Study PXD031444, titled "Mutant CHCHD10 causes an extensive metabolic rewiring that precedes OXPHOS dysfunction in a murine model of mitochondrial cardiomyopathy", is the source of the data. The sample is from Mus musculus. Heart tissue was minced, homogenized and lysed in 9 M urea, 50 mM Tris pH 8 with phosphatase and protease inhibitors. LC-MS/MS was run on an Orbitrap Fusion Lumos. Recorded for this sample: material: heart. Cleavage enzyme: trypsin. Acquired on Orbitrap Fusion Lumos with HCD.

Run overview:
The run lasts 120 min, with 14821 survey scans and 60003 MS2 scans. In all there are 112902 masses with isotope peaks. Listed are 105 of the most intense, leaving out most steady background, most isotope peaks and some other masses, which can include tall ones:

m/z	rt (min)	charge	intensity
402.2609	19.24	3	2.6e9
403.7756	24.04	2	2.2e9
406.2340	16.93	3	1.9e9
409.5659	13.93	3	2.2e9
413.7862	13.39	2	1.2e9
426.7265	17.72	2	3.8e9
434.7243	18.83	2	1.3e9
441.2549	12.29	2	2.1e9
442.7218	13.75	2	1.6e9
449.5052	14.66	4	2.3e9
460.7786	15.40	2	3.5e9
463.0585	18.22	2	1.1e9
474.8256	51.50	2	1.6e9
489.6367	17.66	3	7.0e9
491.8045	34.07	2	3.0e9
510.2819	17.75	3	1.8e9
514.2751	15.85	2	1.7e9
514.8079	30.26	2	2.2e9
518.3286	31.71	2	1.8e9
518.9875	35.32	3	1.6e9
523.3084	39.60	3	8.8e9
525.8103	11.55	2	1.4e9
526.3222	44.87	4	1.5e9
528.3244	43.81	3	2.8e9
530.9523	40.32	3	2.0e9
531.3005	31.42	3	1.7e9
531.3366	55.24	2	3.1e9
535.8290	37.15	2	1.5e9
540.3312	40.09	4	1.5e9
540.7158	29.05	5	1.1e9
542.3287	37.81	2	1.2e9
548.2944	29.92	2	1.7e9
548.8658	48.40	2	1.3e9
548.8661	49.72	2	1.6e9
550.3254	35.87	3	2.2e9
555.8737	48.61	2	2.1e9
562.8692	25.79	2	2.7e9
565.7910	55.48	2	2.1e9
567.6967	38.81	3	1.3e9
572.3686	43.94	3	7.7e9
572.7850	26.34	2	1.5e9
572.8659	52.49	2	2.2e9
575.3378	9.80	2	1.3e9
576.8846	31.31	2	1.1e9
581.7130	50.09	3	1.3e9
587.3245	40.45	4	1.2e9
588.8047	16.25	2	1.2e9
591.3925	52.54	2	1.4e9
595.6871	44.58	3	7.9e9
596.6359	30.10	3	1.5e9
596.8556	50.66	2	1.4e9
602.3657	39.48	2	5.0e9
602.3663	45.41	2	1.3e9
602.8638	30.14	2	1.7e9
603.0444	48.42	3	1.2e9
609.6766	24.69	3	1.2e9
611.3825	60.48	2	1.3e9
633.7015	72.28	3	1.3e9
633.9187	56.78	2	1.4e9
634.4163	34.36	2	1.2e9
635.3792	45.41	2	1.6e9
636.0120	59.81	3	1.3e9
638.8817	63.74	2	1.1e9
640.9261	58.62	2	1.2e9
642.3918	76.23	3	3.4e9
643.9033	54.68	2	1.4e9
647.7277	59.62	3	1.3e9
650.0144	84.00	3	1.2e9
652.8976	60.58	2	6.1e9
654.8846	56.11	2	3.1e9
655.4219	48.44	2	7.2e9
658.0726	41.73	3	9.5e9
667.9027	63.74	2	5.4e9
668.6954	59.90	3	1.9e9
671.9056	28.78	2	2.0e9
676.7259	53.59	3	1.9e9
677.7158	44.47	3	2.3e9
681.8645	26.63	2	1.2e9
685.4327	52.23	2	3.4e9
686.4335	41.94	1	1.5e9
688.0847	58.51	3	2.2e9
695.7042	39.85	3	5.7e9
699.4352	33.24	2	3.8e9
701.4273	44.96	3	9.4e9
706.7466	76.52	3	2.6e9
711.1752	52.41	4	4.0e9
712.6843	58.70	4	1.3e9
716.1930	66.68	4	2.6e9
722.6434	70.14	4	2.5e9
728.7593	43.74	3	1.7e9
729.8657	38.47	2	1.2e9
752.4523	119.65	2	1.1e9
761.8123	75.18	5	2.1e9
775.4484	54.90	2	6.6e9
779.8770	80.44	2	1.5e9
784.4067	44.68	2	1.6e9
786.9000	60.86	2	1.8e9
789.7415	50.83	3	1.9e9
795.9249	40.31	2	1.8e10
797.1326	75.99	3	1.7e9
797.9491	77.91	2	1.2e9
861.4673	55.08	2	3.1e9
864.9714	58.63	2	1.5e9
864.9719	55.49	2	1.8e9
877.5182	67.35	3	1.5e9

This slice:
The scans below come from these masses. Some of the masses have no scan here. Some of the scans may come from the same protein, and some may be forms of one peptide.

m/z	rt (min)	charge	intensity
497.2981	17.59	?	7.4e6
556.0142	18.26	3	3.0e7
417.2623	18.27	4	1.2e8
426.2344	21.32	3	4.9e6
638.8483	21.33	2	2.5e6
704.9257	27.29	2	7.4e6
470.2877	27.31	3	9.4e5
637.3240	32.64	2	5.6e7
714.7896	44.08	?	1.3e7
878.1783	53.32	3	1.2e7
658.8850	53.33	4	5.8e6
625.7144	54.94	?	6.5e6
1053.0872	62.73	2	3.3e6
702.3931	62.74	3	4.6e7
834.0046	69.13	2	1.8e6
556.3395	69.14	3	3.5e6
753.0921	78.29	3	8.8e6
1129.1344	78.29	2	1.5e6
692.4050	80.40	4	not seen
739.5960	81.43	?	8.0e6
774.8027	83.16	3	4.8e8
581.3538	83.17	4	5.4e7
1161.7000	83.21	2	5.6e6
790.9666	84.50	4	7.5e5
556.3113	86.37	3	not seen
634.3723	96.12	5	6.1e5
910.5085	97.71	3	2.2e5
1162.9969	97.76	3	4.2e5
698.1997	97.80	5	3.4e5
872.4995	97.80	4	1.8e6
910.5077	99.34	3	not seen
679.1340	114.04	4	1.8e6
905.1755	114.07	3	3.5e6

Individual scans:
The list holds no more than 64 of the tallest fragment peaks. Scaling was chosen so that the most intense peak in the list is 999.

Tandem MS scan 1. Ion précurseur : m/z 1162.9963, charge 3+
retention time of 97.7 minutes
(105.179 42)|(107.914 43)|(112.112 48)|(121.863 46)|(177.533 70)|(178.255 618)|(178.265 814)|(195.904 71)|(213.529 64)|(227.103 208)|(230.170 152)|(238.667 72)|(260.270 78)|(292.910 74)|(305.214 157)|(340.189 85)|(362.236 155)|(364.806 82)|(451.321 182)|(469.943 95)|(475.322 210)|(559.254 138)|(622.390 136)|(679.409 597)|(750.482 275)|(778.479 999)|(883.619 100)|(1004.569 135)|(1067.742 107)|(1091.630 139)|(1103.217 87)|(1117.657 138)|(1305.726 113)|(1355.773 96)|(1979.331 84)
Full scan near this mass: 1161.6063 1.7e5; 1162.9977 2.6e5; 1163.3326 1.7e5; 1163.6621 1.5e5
ID: [+304.2071]-GLFGVPELSTPEGFQVAQEEALK[+304.2071]K[+304.2071], probability 90%
From: Mitochondrial intermediate peptidase (Mipep, A6H611)
Marked peaks: int(PE) (227.10), whole tag (305.21), int(PEL) (340.19), b1 (362.24), y1 (451.32), b2 (475.32), int(PEGFQ) (559.25), b3 (622.39), b4 (679.41), a5 (750.48), b5 (778.48), y2 (883.62), b7 (1004.57), y4 (1067.74), y14^2 (1091.63), b8 (1117.66), b10 (1305.73)

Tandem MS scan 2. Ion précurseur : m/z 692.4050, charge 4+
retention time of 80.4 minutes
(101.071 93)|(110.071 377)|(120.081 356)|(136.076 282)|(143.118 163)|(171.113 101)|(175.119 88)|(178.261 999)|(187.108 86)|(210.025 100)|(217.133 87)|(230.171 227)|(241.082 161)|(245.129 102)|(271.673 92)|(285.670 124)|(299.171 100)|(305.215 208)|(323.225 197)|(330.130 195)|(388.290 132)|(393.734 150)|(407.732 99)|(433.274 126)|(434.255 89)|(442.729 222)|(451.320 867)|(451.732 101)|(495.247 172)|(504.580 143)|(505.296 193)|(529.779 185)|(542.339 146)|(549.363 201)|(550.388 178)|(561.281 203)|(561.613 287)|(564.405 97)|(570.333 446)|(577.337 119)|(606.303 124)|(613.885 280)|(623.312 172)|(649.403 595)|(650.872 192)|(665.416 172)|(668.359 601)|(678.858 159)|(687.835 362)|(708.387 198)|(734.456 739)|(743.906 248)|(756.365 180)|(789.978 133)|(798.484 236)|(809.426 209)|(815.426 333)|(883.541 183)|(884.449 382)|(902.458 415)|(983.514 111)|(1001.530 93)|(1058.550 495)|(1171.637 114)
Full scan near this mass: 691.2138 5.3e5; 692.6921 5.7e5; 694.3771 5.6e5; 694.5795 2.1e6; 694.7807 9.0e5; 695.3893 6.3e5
ID: [+304.2071]-EAYFSVGLQGIAEK[+304.2071]DVK[+304.2071], probability 99%
From: Presequence protease, mitochondrial (Pitrm1, Q8K411)
Marked peaks: imm Q (101.07), imm F (120.08), imm Y (136.08), int(GL-CO) (143.12), int(GL) (171.11), int(SV) (187.11), int(GLQ) (299.17), whole tag (305.22), y6^3 (433.27), b1 (434.26), y1 (451.32), b2 (505.30), y4^2 (549.36), y2 (550.39), y5^2 (613.89), y6^2 (649.40), y3 (665.42), b3 (668.36), y8^2 (734.46), y9-NH3^2 (789.98), y9^2 (798.48), b4 (815.43), y11^2 (883.54), b5-H2O (884.45), b5 (902.46), b6-H2O (983.51), b6 (1001.53), b7 (1058.55), b8 (1171.64)

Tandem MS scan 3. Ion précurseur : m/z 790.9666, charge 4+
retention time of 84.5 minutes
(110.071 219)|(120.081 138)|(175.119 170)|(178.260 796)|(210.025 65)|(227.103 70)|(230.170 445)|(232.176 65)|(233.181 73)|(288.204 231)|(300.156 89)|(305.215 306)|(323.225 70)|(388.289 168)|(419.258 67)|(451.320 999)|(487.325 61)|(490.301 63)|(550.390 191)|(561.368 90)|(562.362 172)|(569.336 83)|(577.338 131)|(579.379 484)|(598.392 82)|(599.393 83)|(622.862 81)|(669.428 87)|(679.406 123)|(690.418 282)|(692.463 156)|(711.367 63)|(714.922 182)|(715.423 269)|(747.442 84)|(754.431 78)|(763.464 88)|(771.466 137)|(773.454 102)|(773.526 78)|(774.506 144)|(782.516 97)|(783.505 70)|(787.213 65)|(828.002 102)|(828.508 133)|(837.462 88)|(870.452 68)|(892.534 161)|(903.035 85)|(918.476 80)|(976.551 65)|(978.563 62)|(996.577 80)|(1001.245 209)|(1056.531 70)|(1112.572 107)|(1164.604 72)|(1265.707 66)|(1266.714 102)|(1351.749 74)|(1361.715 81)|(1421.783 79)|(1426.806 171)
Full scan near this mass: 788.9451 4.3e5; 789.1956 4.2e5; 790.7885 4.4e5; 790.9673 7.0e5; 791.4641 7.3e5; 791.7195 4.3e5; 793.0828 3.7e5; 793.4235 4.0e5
ID: [+304.2071]-NYEK[+304.2071]TLAILQIESEK[+304.2071]AELR, probability 90%
From: NADH dehydrogenase [ubiquinone] 1 beta subcomplex subunit 5, mitochondrial (Ndufb5, Q9CQH3)
Marked peaks: y1 (175.12), y2 (288.20), whole tag (305.22), b1 (419.26), b5^2 (622.86), b6^2 (679.41), b3 (711.37), b7^2 (714.92), b7^2 M+1 (715.42), b8^2 (771.47), b9^2 (828.00), b9^2 M+1 (828.51), y8 (1265.71)

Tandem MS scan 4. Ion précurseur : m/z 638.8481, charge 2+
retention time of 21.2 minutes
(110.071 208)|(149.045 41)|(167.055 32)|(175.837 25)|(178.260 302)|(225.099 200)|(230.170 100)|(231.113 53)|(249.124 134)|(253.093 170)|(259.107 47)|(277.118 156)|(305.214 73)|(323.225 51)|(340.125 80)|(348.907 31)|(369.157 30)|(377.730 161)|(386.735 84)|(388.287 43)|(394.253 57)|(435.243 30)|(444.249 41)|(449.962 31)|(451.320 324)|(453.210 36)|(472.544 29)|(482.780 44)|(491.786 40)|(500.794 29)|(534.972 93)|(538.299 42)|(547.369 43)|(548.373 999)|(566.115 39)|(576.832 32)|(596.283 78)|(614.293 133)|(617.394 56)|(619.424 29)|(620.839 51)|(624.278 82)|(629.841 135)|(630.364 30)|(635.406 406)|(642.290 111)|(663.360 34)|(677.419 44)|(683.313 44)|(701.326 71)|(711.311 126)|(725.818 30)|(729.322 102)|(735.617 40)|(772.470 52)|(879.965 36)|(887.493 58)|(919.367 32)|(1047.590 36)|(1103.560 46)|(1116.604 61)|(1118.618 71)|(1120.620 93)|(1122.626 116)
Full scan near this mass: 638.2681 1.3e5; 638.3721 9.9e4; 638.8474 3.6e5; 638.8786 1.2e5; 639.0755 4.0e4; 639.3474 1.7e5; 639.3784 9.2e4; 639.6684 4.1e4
ID: EFIDHSPK[+304.2071], probability 99%
From: NADH dehydrogenase [ubiquinone] 1 beta subcomplex subunit 5, mitochondrial (Ndufb5, Q9CQH3)
Marked peaks: imm H (110.07), int(HS) (225.10), a2 (249.12), int(DH) (253.09), b2-H2O (259.11), b2 (277.12), whole tag (305.21), int(DHS) (340.13), y4-H2O^2 (377.73), y4^2 (386.74), y5-H2O^2 (435.24), y5^2 (444.25), y1 (451.32), int(IDHS) (453.21), y6-H2O^2 (491.79), y6^2 (500.79), y2 (548.37), a5 (614.29), y3-H2O (617.39), b5-H2O (624.28), precursor-H2O^2 (629.84), y3 (635.41), b5 (642.29), a6 (701.33), b6-H2O (711.31), b6 (729.32), y4 (772.47), y5 (887.49)

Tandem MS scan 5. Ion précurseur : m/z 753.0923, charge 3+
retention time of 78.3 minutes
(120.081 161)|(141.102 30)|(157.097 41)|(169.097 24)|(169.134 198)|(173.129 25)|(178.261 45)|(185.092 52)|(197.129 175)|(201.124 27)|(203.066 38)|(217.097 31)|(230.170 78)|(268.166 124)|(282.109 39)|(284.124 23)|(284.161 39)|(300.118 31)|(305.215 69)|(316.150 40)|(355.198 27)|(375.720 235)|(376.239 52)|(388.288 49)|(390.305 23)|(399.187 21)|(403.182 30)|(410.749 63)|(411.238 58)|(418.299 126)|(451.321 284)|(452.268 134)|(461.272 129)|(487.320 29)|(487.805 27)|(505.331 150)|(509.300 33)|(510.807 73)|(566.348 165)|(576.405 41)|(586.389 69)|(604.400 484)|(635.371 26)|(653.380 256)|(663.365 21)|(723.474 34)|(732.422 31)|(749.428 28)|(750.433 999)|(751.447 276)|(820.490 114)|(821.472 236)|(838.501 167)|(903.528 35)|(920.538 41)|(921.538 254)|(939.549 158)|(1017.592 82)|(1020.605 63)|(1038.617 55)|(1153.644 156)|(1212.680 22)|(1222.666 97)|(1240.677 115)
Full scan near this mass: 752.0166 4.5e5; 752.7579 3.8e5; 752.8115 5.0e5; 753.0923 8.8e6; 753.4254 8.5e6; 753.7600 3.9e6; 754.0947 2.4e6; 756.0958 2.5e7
ID: [+304.2071]-LSVFSTVDSPVAPSDK[+304.2071], probability 99%
From: Presequence protease, mitochondrial (Pitrm1, Q8K411)
Marked peaks: imm F (120.08), int(AP-CO) (141.10), int(SP-CO) (157.10), int(AP) (169.10), int(PV-CO) (169.13), int(TV-CO) (173.13), int(SP) (185.09), int(PV) (197.13), int(TV) (201.12), int(DS) (203.07), int(PVA) (268.17), int(DSP-H2O) (282.11), int(SPV) (284.16), int(DSP) (300.12), whole tag (305.22), int(TVD) (316.15), int(SPVA) (355.20), y4^2 (375.72), a1 (390.31), int(VDSP) (399.19), int(STVD) (403.18), y5^2 (411.24), b1 (418.30), y1 (451.32), b2-H2O (487.32), b2 (505.33), y7^2 (509.30), y2 (566.35), a3 (576.41), b3-H2O (586.39), b3 (604.40), y3-H2O (635.37), y3 (653.38), y4-H2O (732.42), y4 (750.43), b5-H2O (820.49), y5 (821.47), b5 (838.50), y6 (920.54), b6-H2O (921.54), b6 (939.55), y7 (1017.59), b7-H2O (1020.61), b7 (1038.62), b8 (1153.64), a9 (1212.68), b9-H2O (1222.67), b9 (1240.68)

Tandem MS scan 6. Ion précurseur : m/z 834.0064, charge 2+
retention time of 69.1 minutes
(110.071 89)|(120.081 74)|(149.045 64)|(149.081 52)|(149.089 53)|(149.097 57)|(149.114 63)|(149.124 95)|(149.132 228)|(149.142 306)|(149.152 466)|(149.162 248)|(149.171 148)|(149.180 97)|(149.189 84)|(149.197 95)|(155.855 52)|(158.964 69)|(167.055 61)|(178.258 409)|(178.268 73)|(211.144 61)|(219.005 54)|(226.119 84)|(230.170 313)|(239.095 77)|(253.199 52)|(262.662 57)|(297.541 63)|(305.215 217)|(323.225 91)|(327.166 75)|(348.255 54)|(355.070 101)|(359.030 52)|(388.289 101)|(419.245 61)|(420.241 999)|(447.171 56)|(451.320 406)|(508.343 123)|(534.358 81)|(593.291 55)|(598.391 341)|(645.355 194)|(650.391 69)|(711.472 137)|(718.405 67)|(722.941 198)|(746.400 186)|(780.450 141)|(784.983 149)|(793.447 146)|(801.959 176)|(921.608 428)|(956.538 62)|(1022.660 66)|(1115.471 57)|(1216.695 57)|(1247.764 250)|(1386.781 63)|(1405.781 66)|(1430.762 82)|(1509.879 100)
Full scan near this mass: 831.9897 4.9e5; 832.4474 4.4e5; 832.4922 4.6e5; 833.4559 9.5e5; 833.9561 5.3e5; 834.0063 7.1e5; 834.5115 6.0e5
ID: [+304.2071]-DPQTPLIFK[+304.2071], probability 99%
From: Presequence protease, mitochondrial (Pitrm1, Q8K411)
Marked peaks: imm F (120.08), whole tag (305.22), int(PQT) (327.17), b1 (420.24), y1 (451.32), y2 (598.39), b3 (645.36), int(PQTPLI) (650.39), y3 (711.47), a4 (718.41), b4 (746.40), y5 (921.61), b6 (956.54), y6 (1022.66), b8 (1216.70), y8 (1247.76)

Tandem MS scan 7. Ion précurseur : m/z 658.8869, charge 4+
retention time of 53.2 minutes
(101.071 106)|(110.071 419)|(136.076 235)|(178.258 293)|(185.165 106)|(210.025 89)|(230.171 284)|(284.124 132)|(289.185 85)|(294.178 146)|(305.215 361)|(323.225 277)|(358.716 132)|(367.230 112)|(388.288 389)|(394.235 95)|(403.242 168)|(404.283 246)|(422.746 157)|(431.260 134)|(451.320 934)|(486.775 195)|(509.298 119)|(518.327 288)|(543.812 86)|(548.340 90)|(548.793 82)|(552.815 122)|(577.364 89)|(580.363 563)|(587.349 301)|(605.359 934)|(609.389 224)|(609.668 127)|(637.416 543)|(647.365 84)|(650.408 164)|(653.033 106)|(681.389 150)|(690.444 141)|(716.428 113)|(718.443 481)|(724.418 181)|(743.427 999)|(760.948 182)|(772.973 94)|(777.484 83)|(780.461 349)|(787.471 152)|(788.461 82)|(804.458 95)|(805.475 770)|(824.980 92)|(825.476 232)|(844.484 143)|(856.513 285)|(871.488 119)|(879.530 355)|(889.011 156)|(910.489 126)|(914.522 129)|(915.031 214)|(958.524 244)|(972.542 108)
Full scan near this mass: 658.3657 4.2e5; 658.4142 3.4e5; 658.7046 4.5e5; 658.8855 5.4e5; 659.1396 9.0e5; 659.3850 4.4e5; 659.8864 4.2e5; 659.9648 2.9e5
ID: [+304.2071]-VNSLSPADK[+304.2071]QQIYEK[+304.2071], probability 99%
From: Presequence protease, mitochondrial (Pitrm1, Q8K411)
Marked peaks: imm Q (101.07), imm Y (136.08), int(PAD) (284.12), whole tag (305.22), b1 (404.28), y1 (451.32), b2 (518.33), int(DK[+304.2071]) (548.34), a3 (577.36), y2 (580.36), b3-H2O (587.35), b3 (605.36), a4 (690.44), int(PADK[+304.2071]) (716.43), b4 (718.44), y3 (743.43), b9^2 (760.95), y7^2 (772.97), a5 (777.48), b5-H2O (787.47), int(DK[+304.2071]QQ) (804.46), b5 (805.48), b10^2 (824.98), int(PADK[+304.2071]Q) (844.48), y4 (856.51), b11^2 (889.01), y10^2 (914.52), y10^2 M+1 (915.03), int(PADK[+304.2071]QQ) (972.54)

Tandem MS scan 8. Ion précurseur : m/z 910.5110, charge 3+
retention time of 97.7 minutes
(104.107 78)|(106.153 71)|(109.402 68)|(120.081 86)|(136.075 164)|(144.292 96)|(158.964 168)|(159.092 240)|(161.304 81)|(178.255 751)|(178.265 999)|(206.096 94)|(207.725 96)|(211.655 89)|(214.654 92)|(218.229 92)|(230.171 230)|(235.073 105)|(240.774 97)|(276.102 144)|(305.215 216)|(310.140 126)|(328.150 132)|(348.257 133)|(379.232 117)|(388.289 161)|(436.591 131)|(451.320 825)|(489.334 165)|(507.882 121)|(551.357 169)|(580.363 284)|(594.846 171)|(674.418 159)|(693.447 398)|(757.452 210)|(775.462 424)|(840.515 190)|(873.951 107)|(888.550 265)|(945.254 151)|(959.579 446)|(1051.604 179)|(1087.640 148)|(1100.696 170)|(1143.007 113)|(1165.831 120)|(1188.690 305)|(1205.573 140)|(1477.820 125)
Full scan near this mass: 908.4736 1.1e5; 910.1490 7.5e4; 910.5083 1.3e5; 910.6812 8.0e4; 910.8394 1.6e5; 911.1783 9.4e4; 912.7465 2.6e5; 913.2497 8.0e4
ID: [+304.2071]-ALQGTIAQTPETVM[+15.9949]QFLEK[+304.2071], probability 99%
From: Mitochondrial intermediate peptidase (Mipep, A6H611)
Marked peaks: imm F (120.08), whole tag (305.22), int(TPE-H2O) (310.14), int(TPE) (328.15), a1 (348.26), y1 (451.32), b2 (489.33), y2 (580.36), b4 (674.42), y3 (693.45), b5-H2O (757.45), b5 (775.46), y4 (840.52), b6 (888.55), b7 (959.58), y6-CH4SO (1051.60), b8 (1087.64), b9 (1188.69), y10-CH4SO (1477.82)

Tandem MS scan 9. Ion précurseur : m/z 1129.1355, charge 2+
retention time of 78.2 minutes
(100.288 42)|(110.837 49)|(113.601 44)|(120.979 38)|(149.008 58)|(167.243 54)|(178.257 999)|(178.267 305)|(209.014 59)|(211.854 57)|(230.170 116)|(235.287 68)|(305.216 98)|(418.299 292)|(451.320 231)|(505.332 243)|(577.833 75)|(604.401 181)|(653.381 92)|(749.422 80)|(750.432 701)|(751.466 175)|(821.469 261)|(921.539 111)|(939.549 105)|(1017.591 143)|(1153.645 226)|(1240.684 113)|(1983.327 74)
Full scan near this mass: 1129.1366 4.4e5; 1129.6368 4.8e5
The same neutral mass as scan 5, at another charge and at about the same time. Recurring here: scan 5's b6, b8, b9, y1, y3, y4, y5 and y7.
ID: [+304.2071]-LSVFSTVDSPVAPSDK[+304.2071], probability 99%
From: Presequence protease, mitochondrial (Pitrm1, Q8K411)
Marked peaks: whole tag (305.22), b1 (418.30), y1 (451.32), b2 (505.33), b3 (604.40), y3 (653.38), y4 (750.43), b4 (751.47), y5 (821.47), b6-H2O (921.54), b6 (939.55), y7 (1017.59), b8 (1153.65), b9 (1240.68)

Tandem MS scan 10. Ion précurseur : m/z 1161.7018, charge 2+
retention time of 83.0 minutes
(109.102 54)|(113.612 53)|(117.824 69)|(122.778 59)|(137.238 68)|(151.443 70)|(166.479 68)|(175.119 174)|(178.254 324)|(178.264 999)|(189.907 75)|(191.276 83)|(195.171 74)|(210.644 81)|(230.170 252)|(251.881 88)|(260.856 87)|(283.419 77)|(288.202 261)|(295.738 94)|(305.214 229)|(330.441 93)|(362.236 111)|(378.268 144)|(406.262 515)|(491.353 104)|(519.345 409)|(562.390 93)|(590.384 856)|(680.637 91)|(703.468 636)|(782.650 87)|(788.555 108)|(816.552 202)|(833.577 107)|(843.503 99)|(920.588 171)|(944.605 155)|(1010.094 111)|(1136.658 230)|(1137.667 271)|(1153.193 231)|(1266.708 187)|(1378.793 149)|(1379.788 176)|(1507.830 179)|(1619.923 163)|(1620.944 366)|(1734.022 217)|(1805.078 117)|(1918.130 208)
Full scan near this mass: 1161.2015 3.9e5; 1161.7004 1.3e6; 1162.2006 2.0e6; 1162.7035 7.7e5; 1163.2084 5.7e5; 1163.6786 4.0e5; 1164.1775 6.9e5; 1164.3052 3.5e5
ID: [+304.2071]-TLAILQIESEK[+304.2071]AELR, probability 99%
From: NADH dehydrogenase [ubiquinone] 1 beta subcomplex subunit 5, mitochondrial (Ndufb5, Q9CQH3)
Marked peaks: y1 (175.12), y2 (288.20), whole tag (305.21), a1 (378.27), b1 (406.26), a2 (491.35), b2 (519.35), a3 (562.39), b3 (590.38), b4 (703.47), a5 (788.56), b5 (816.55), y5 (920.59), b6 (944.61), y7 (1136.66), y7 M+1 (1137.67), precursor-NH3^2 (1153.19), y9 (1378.79), y9 M+1 (1379.79), y11 (1619.92)

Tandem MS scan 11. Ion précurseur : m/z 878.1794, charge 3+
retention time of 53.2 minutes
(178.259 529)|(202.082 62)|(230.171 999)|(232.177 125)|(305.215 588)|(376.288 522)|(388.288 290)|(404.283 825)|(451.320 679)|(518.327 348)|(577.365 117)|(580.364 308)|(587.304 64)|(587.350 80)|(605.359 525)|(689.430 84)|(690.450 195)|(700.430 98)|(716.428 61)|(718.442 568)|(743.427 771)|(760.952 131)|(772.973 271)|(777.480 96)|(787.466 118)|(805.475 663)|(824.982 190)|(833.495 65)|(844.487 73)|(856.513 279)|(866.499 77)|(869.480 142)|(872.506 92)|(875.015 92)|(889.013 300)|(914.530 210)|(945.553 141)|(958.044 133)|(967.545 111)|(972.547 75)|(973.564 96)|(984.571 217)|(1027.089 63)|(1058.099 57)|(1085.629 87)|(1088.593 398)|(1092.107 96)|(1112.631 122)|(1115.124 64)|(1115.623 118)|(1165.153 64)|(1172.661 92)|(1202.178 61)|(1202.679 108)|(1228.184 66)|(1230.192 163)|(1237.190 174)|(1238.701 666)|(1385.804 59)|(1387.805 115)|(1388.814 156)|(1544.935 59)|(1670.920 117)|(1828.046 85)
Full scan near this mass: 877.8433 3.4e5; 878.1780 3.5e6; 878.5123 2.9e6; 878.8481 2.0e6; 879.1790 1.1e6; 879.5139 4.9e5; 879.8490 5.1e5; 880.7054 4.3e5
Same neutral mass as scan 7, at another charge and at about the same time. The peaks in common include scan 7's b10^2, b11^2, y1, y2, y3, y4, y7^2 and y10^2.
ID: [+304.2071]-VNSLSPADK[+304.2071]QQIYEK[+304.2071], probability 99%
From: Presequence protease, mitochondrial (Pitrm1, Q8K411)
Marked peaks: int(NS) (202.08), whole tag (305.22), a1 (376.29), b1 (404.28), y1 (451.32), b2 (518.33), a3 (577.37), y2 (580.36), b3-H2O (587.35), b3 (605.36), int(K[+304.2071]QQ) (689.43), a4 (690.45), b4-H2O (700.43), int(PADK[+304.2071]) (716.43), b4 (718.44), y3 (743.43), b9^2 (760.95), y7^2 (772.97), a5 (777.48), b5-H2O (787.47), b5 (805.48), b10^2 (824.98), int(PADK[+304.2071]Q) (844.49), y4 (856.51), precursor-NH3^3 (872.51), b11^2 (889.01), y10^2 (914.53), b12^2 (945.55), y11^2 (958.04), y5-NH3 (967.55), int(PADK[+304.2071]QQ) (972.55), b7 (973.56), y5 (984.57), b13^2 (1027.09), y13^2 (1058.10), b8 (1088.59), y6 (1112.63), y14^2 (1115.12), y14^2 M+1 (1115.62), y7 (1544.94), y10 (1828.05)

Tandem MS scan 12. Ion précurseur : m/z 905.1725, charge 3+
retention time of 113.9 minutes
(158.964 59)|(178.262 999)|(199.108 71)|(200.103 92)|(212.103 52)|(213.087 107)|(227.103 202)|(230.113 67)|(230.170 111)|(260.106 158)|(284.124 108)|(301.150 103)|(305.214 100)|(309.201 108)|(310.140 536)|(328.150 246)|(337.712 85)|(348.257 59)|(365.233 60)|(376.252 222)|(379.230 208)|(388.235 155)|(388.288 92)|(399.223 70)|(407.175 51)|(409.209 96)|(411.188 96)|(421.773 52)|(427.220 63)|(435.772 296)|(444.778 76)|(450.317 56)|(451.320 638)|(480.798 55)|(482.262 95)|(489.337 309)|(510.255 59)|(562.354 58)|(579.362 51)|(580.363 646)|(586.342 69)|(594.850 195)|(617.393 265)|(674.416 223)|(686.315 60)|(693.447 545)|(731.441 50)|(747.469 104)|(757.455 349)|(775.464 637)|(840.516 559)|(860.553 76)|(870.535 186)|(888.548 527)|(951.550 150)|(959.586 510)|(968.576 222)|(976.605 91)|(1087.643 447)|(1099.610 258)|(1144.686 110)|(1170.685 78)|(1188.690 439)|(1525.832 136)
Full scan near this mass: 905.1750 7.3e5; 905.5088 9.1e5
Against scan 8, the neutral mass is about 16.02 Da lighter. Shared peaks include scan 8's b6, b7, b8, b9, y1, y2, y3 and y4.
ID: [+304.2071]-ALQGTIAQTPETVMQFLEK[+304.2071], probability 99%
From: Mitochondrial intermediate peptidase (Mipep, A6H611)
Marked peaks: int(TP) (199.11), int(AQ) (200.10), int(QT-H2O) (212.10), int(PE) (227.10), int(QT) (230.11), int(MQ) (260.11), int(AQT) (301.15), whole tag (305.21), int(TPE-H2O) (310.14), int(TPE) (328.15), a1 (348.26), b1 (376.25), int(MQF) (407.18), int(PETV) (427.22), y1 (451.32), b2 (489.34), y2-H2O (562.35), y2 (580.36), b3 (617.39), b4 (674.42), int(PETVMQ) (686.32), y3 (693.45), a5 (747.47), b5-H2O (757.46), b5 (775.46), y4 (840.52), a6 (860.55), b6-H2O (870.54), b6 (888.55), y5-NH3 (951.55), b7 (959.59), y5 (968.58), b8 (1087.64), y6 (1099.61), b9-H2O (1170.69), b9 (1188.69), y10 (1525.83)

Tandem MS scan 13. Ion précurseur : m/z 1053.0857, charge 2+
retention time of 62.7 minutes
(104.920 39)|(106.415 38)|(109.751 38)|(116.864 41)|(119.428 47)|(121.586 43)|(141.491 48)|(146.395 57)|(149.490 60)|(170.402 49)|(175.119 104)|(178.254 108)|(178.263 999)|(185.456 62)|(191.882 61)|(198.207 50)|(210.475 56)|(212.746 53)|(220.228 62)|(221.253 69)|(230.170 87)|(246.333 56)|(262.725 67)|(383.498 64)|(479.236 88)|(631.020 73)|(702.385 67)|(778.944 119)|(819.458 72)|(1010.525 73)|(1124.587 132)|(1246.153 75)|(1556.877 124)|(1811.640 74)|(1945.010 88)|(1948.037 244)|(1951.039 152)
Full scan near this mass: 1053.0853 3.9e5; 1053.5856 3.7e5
ID: [+304.2071]-EDK[+304.2071]NNLFSVQFR, probability 90%
From: Presequence protease, mitochondrial (Pitrm1, Q8K411)
Marked peaks: y1 (175.12), b8^2 (778.94), b9-H2O^2 (819.46), y8 (1010.53), y9 (1124.59), b8 (1556.88)

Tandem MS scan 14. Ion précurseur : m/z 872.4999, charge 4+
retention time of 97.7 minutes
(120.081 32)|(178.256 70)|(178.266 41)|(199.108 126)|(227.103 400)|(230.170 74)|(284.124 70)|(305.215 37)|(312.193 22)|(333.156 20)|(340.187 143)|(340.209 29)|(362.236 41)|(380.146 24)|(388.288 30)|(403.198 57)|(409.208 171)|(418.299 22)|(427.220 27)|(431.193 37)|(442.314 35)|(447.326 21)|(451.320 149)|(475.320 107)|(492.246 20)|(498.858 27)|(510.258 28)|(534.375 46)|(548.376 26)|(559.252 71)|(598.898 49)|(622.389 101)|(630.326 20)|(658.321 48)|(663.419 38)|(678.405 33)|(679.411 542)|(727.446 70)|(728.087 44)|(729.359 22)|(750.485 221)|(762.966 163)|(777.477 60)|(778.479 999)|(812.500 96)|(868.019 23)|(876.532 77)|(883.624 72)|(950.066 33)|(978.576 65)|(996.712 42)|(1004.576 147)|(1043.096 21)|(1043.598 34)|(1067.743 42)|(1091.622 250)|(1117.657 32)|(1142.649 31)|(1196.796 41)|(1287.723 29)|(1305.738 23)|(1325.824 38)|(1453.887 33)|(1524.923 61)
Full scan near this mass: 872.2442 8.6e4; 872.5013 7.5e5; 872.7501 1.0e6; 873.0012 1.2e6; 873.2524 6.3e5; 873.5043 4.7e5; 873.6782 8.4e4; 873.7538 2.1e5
Same neutral mass as scan 1, in a different charge state and at about the same time. Shared peaks include scan 1's b5, b7, b8, b10, y1, y2, y4 and y14^2.
ID: [+304.2071]-GLFGVPELSTPEGFQVAQEEALK[+304.2071]K[+304.2071], probability 99%
From: Mitochondrial intermediate peptidase (Mipep, A6H611)
Marked peaks: imm F (120.08), int(TP) (199.11), int(PE) (227.10), int(PEG) (284.12), whole tag (305.22), int(GFQ) (333.16), int(PEL) (340.19), b1 (362.24), int(PELS) (427.22), int(PEGF) (431.19), y2^2 (442.31), a2 (447.33), y1 (451.32), b2 (475.32), y3^2 (498.86), y4^2 (534.38), int(PEGFQ) (559.25), y5^2 (598.90), b3 (622.39), int(PEGFQV) (658.32), y6^2 (663.42), b4 (679.41), y7^2 (727.45), y14^3 (728.09), a5 (750.49), y8^2 (762.97), b5 (778.48), y9^2 (812.50), y10-NH3^2 (868.02), y10^2 (876.53), y2 (883.62), y11^2 (950.07), y12^2 (978.58), y3 (996.71), b7 (1004.58), y13^2 (1043.10), y13^2 M+1 (1043.60), y4 (1067.74), y14^2 (1091.62), b8 (1117.66), y5 (1196.80), b10-H2O (1287.72), b10 (1305.74), y6 (1325.82), y7 (1453.89), y8 (1524.92)

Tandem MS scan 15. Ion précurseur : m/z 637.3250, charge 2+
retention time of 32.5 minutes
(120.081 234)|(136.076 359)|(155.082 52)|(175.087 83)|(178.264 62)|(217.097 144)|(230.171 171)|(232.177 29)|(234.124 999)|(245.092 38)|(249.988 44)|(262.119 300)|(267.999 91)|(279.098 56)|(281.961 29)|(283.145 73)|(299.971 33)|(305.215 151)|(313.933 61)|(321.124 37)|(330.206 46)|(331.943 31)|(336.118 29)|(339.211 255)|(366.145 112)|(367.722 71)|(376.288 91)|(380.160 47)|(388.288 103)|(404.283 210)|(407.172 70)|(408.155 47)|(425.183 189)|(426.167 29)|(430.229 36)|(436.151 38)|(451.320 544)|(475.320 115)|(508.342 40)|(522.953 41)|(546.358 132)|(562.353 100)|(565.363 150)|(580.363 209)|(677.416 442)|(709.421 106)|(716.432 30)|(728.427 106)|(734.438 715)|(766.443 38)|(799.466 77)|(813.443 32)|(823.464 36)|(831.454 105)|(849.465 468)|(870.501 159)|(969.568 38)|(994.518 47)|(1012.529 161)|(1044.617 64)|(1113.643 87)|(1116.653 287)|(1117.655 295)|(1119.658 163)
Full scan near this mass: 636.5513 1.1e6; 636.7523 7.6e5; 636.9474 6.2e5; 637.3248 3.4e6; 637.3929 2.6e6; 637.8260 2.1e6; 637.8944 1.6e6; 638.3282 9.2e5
ID: NFYDGPEK[+304.2071], probability 99%
From: NADH dehydrogenase [ubiquinone] 1 beta subcomplex subunit 5, mitochondrial (Ndufb5, Q9CQH3)
Marked peaks: imm F (120.08), imm Y (136.08), int(GP) (155.08), a2 (234.12), b2-NH3 (245.09), b2 (262.12), int(YD) (279.10), whole tag (305.22), int(YDG) (336.12), y4^2 (367.72), b3-H2O (407.17), b3-NH3 (408.16), b3 (425.18), int(FYD) (426.17), y1 (451.32), y2-H2O (562.35), y2 (580.36), y3 (677.42), y4-H2O (716.43), y4 (734.44), y5-H2O (831.45), y5 (849.47), y6-H2O (994.52), y6 (1012.53)

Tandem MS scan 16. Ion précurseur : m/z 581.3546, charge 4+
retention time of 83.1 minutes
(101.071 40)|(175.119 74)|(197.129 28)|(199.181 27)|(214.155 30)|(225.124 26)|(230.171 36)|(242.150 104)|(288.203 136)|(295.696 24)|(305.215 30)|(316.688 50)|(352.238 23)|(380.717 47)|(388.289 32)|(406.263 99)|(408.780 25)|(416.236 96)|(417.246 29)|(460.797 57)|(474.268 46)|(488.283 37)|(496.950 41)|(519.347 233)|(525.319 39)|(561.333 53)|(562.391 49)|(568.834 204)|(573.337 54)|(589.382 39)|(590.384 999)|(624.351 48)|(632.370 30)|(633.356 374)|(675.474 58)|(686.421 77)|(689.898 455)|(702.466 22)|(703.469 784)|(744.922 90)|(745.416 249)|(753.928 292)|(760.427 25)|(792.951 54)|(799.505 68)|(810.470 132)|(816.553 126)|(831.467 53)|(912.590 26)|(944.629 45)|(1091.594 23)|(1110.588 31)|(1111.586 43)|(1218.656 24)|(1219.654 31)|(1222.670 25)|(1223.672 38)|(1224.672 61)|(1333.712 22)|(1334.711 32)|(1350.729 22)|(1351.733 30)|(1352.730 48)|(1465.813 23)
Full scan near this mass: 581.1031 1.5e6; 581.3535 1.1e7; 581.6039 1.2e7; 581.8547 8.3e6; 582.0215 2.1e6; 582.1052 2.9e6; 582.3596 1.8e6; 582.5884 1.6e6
Same neutral mass as scan 10, in a different charge state and at about the same time. Recurring here: scan 10's b1, b2, b3, b4, b5, y1 and y2.
ID: [+304.2071]-TLAILQIESEK[+304.2071]AELR, probability 99%
From: NADH dehydrogenase [ubiquinone] 1 beta subcomplex subunit 5, mitochondrial (Ndufb5, Q9CQH3)
Marked peaks: imm Q (101.07), y1 (175.12), int(LQ-CO) (214.16), int(LQ) (242.15), y2 (288.20), whole tag (305.22), b1 (406.26), y3 (417.25), y5^2 (460.80), y4 (488.28), b2 (519.35), y6^2 (525.32), a3 (562.39), y7^2 (568.83), b3 (590.38), y8-H2O^2 (624.35), y8^2 (633.36), a4 (675.47), y9^2 (689.90), b4 (703.47), y10-H2O^2 (744.92), y10-NH3^2 (745.42), y10^2 (753.93), y11^2 (810.47), b5 (816.55)
Probable co-eluting peptide: [+304.2071]-QAGAQALILVGLER/3 at m/z 581.69, with y4 (474.27), b3 (561.33), y5 (573.34), b4 (632.37), y6 (686.42), b5 (760.43), y7 (799.51), b6 (831.47), y8 (912.59)

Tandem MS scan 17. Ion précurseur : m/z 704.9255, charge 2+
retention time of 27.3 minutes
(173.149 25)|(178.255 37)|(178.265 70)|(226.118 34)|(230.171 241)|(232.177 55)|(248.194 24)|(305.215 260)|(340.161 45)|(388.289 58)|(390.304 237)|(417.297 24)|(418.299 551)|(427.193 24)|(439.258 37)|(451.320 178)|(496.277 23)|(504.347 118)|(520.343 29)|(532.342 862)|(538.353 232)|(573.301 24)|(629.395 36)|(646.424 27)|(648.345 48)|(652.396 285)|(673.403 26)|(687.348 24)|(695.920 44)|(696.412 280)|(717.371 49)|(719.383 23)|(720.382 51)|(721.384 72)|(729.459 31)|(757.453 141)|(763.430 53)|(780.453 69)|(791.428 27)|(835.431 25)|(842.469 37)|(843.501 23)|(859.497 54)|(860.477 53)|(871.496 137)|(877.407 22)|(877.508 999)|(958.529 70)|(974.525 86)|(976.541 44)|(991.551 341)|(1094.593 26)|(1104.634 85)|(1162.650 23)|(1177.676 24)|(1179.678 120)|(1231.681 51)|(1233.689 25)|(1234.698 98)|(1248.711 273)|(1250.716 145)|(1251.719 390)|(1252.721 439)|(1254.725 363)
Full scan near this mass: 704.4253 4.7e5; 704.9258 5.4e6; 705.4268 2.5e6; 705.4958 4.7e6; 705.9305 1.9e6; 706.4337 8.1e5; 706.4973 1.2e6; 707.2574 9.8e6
ID: [+304.2071]-LNPQNSK[+304.2071], probability 99%
From: Mitochondrial intermediate peptidase (Mipep, A6H611)
Marked peaks: int(PQ) (226.12), whole tag (305.22), int(NPQ) (340.16), a1 (390.30), b1 (418.30), int(PQNS) (427.19), y5^2 (439.26), y1 (451.32), y6^2 (496.28), a2 (504.35), y2-H2O (520.34), b2 (532.34), y2 (538.35), b3 (629.40), y3 (652.40), precursor-H2O^2 (695.92), precursor-NH3^2 (696.41), a4 (729.46), b4 (757.45), y4-NH3 (763.43), y4 (780.45), a5 (843.50), y5-H2O (859.50), y5-NH3 (860.48), b5 (871.50), y5 (877.51), b6 (958.53), y6-NH3 (974.53), y6 (991.55)

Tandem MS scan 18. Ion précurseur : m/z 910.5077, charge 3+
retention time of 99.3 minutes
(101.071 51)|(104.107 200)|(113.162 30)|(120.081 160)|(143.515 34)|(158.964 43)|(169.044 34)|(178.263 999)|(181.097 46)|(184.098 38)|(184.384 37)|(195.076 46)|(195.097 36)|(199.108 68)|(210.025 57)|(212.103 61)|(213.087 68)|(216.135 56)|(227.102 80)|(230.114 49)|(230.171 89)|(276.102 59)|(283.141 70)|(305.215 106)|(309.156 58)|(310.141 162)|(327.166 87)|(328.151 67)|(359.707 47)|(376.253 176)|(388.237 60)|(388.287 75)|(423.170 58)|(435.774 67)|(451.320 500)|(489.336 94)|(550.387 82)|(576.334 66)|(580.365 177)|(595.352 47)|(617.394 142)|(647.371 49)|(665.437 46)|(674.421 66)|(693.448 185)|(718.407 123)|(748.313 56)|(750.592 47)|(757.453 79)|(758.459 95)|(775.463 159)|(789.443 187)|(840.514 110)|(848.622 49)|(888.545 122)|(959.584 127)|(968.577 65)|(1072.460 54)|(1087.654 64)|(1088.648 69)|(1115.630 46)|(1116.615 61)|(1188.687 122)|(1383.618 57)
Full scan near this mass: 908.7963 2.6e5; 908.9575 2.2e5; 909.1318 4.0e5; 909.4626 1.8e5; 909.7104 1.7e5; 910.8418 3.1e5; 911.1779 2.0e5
Same precursor as scan 8, but 2 min later. Shared peaks include that scan's b6, b7, b8, b9, y1, y2, y3 and y4.
ID: [+304.2071]-ALQGTIAQTPETVM[+15.9949]QFLEK[+304.2071], probability 99%
From: Mitochondrial intermediate peptidase (Mipep, A6H611)
Marked peaks: imm Q (101.07), imm F (120.08), whole tag (305.22), int(QTP-H2O) (309.16), int(TPE-H2O) (310.14), int(QTP) (327.17), int(TPE) (328.15), b1 (376.25), int(M[+15.9949]QF) (423.17), y1 (451.32), b2 (489.34), y2 (580.37), b3 (617.39), b4 (674.42), y3 (693.45), b5-H2O (757.45), b5 (775.46), y4 (840.51), b6 (888.55), b7 (959.58), y5 (968.58), b8 (1087.65), b8 M+1 (1088.65), b9 (1188.69)

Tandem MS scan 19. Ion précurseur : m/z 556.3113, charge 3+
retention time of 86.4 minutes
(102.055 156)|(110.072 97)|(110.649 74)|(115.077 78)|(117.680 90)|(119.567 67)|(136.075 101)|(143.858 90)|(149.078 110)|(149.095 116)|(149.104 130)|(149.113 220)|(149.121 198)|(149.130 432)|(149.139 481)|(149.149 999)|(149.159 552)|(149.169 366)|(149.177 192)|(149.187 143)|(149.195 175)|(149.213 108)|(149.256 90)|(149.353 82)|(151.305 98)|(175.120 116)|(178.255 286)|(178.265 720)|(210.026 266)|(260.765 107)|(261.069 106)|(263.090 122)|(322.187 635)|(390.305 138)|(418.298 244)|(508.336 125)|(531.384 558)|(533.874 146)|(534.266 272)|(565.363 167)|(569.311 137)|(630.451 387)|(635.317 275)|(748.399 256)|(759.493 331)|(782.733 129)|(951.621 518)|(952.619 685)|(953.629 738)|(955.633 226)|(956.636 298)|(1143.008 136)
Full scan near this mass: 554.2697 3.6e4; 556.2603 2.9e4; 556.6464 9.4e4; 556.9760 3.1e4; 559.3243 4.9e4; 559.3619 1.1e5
ID: [+304.2071]-ILVEC[+57.0215]LTPDFR, probability 99%
From: Lipoyl synthase, mitochondrial (Lias, Q99M04)
Marked peaks: imm E (102.06), y1 (175.12), y2 (322.19), a1 (390.31), b1 (418.30), b2 (531.38), y4 (534.27), b3 (630.45), y5 (635.32), y6 (748.40), b4 (759.49)

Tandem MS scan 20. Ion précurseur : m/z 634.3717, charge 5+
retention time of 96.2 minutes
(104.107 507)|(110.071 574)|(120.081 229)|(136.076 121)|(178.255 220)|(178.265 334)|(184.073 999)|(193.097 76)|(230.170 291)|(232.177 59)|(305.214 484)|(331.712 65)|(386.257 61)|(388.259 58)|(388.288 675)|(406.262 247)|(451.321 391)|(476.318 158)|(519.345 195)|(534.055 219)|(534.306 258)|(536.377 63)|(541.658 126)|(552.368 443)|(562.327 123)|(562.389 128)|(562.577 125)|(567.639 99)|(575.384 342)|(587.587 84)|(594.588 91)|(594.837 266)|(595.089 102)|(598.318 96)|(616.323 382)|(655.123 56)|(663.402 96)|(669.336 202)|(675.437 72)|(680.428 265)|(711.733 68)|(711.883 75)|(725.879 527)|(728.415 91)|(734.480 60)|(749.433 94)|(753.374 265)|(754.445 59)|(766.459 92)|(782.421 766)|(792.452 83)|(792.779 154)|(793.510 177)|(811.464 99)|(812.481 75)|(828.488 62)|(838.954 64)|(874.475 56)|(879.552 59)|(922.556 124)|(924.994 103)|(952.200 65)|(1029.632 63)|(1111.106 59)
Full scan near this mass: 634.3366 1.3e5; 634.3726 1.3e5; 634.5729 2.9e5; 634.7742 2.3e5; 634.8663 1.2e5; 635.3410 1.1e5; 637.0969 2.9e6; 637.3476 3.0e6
ID: [+304.2071]-GFEDDRIEALLHK[+304.2071]IEIQTK[+304.2071], probability 99%
From: Presequence protease, mitochondrial (Pitrm1, Q8K411)
Marked peaks: imm H (110.07), imm F (120.08), whole tag (305.21), y3-H2O^2 (331.71), y4-H2O^2 (388.26), y1 (451.32), y2 (552.37), b12^3 (567.64), y3-NH3 (663.40), b9^2 (669.34), int(K[+304.2071]IE) (675.44), y3 (680.43), b13^3 (711.73), b10^2 (725.88), y7^2 (734.48), b14^3 (749.43), b4 (753.37), b11^2 (782.42), b15^3 (792.45), y4 (793.51), y5 (922.56)

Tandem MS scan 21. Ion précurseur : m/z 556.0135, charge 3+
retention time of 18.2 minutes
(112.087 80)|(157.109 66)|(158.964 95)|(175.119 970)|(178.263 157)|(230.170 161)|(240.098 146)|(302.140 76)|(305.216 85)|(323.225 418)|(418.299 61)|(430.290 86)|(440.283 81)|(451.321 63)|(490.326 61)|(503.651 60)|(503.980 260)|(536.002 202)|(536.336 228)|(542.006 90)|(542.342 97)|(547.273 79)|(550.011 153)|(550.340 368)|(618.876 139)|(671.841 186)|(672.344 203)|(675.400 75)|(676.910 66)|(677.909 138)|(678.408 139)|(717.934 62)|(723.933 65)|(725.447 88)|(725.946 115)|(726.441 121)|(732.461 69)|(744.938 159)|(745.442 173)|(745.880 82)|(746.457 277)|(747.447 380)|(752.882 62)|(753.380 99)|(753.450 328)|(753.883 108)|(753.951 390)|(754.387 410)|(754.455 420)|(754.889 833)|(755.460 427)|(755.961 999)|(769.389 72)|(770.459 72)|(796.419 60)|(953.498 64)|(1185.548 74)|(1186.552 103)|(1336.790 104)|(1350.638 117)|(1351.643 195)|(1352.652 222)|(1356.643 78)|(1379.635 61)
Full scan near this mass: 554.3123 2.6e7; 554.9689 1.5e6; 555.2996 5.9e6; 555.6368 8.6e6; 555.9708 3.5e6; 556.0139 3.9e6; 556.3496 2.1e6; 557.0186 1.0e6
ID: [+304.2071]-LK[+304.2071]EQEVRR, probability 95%
From: NADH dehydrogenase [ubiquinone] 1 beta subcomplex subunit 5, mitochondrial (Ndufb5, Q9CQH3)
Marked peaks: imm R-NH3 (112.09), y1-H2O (157.11), y1 (175.12), whole tag (305.22), b1 (418.30), y3 (430.29), b3^2 (490.33), precursor-H2O^3 (550.01), precursor-NH3^3 (550.34), b5^2 (618.88), b7^2 (746.46)

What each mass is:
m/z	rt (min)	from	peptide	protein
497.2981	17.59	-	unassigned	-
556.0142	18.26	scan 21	[+304.2071]-LK[+304.2071]EQEVRR	Ndufb5
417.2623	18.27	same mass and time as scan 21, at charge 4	[+304.2071]-LK[+304.2071]EQEVRR	Ndufb5
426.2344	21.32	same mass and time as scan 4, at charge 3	EFIDHSPK[+304.2071]	Ndufb5
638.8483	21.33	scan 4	EFIDHSPK[+304.2071]	Ndufb5
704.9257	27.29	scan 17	[+304.2071]-LNPQNSK[+304.2071]	Mipep
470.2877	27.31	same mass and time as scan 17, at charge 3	[+304.2071]-LNPQNSK[+304.2071]	Mipep
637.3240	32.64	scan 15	NFYDGPEK[+304.2071]	Ndufb5
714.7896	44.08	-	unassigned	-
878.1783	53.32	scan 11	[+304.2071]-VNSLSPADK[+304.2071]QQIYEK[+304.2071]	Pitrm1
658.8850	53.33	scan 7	[+304.2071]-VNSLSPADK[+304.2071]QQIYEK[+304.2071]	Pitrm1
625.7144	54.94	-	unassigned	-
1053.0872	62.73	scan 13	[+304.2071]-EDK[+304.2071]NNLFSVQFR	Pitrm1
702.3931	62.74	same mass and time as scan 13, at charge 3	[+304.2071]-EDK[+304.2071]NNLFSVQFR	Pitrm1
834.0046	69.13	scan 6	[+304.2071]-DPQTPLIFK[+304.2071]	Pitrm1
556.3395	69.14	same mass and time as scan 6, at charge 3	[+304.2071]-DPQTPLIFK[+304.2071]	Pitrm1
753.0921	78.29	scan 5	[+304.2071]-LSVFSTVDSPVAPSDK[+304.2071]	Pitrm1
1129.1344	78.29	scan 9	[+304.2071]-LSVFSTVDSPVAPSDK[+304.2071]	Pitrm1
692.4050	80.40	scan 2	[+304.2071]-EAYFSVGLQGIAEK[+304.2071]DVK[+304.2071]	Pitrm1
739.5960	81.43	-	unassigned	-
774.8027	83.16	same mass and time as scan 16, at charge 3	[+304.2071]-TLAILQIESEK[+304.2071]AELR	Ndufb5
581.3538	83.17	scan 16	[+304.2071]-TLAILQIESEK[+304.2071]AELR	Ndufb5
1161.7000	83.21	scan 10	[+304.2071]-TLAILQIESEK[+304.2071]AELR	Ndufb5
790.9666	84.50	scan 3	[+304.2071]-NYEK[+304.2071]TLAILQIESEK[+304.2071]AELR	Ndufb5
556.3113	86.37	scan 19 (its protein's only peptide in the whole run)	[+304.2071]-ILVEC[+57.0215]LTPDFR	Lias (rests on one peptide)
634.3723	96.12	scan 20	[+304.2071]-GFEDDRIEALLHK[+304.2071]IEIQTK[+304.2071]	Pitrm1
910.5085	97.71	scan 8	[+304.2071]-ALQGTIAQTPETVM[+15.9949]QFLEK[+304.2071]	Mipep
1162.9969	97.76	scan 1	[+304.2071]-GLFGVPELSTPEGFQVAQEEALK[+304.2071]K[+304.2071]	Mipep
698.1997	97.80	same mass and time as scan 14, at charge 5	[+304.2071]-GLFGVPELSTPEGFQVAQEEALK[+304.2071]K[+304.2071]	Mipep
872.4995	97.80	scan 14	[+304.2071]-GLFGVPELSTPEGFQVAQEEALK[+304.2071]K[+304.2071]	Mipep
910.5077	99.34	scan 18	[+304.2071]-ALQGTIAQTPETVM[+15.9949]QFLEK[+304.2071]	Mipep
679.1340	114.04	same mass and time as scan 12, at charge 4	[+304.2071]-ALQGTIAQTPETVMQFLEK[+304.2071]	Mipep
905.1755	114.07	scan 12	[+304.2071]-ALQGTIAQTPETVMQFLEK[+304.2071]	Mipep

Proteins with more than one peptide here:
- Scans 1, 8, 12, 14, 17 and 18: 3 peptides of Mitochondrial intermediate peptidase (Mipep, A6H611). These scans cover residues 62-85, 303-321 and 344-350 of its 711 residues.
- Scans 2, 5, 6, 7, 9, 11, 13 and 20: 6 peptides of Presequence protease, mitochondrial (Pitrm1, Q8K411). These scans cover residues 82-93, 191-199, 386-402, 419-437, 526-540 and 956-971 of its 1036 residues.
- Scans 3, 4, 10, 15, 16 and 21: 5 peptides of NADH dehydrogenase [ubiquinone] 1 beta subcomplex subunit 5, mitochondrial (Ndufb5, Q9CQH3). These scans cover residues 124-158 and 177-184 of its 189 residues.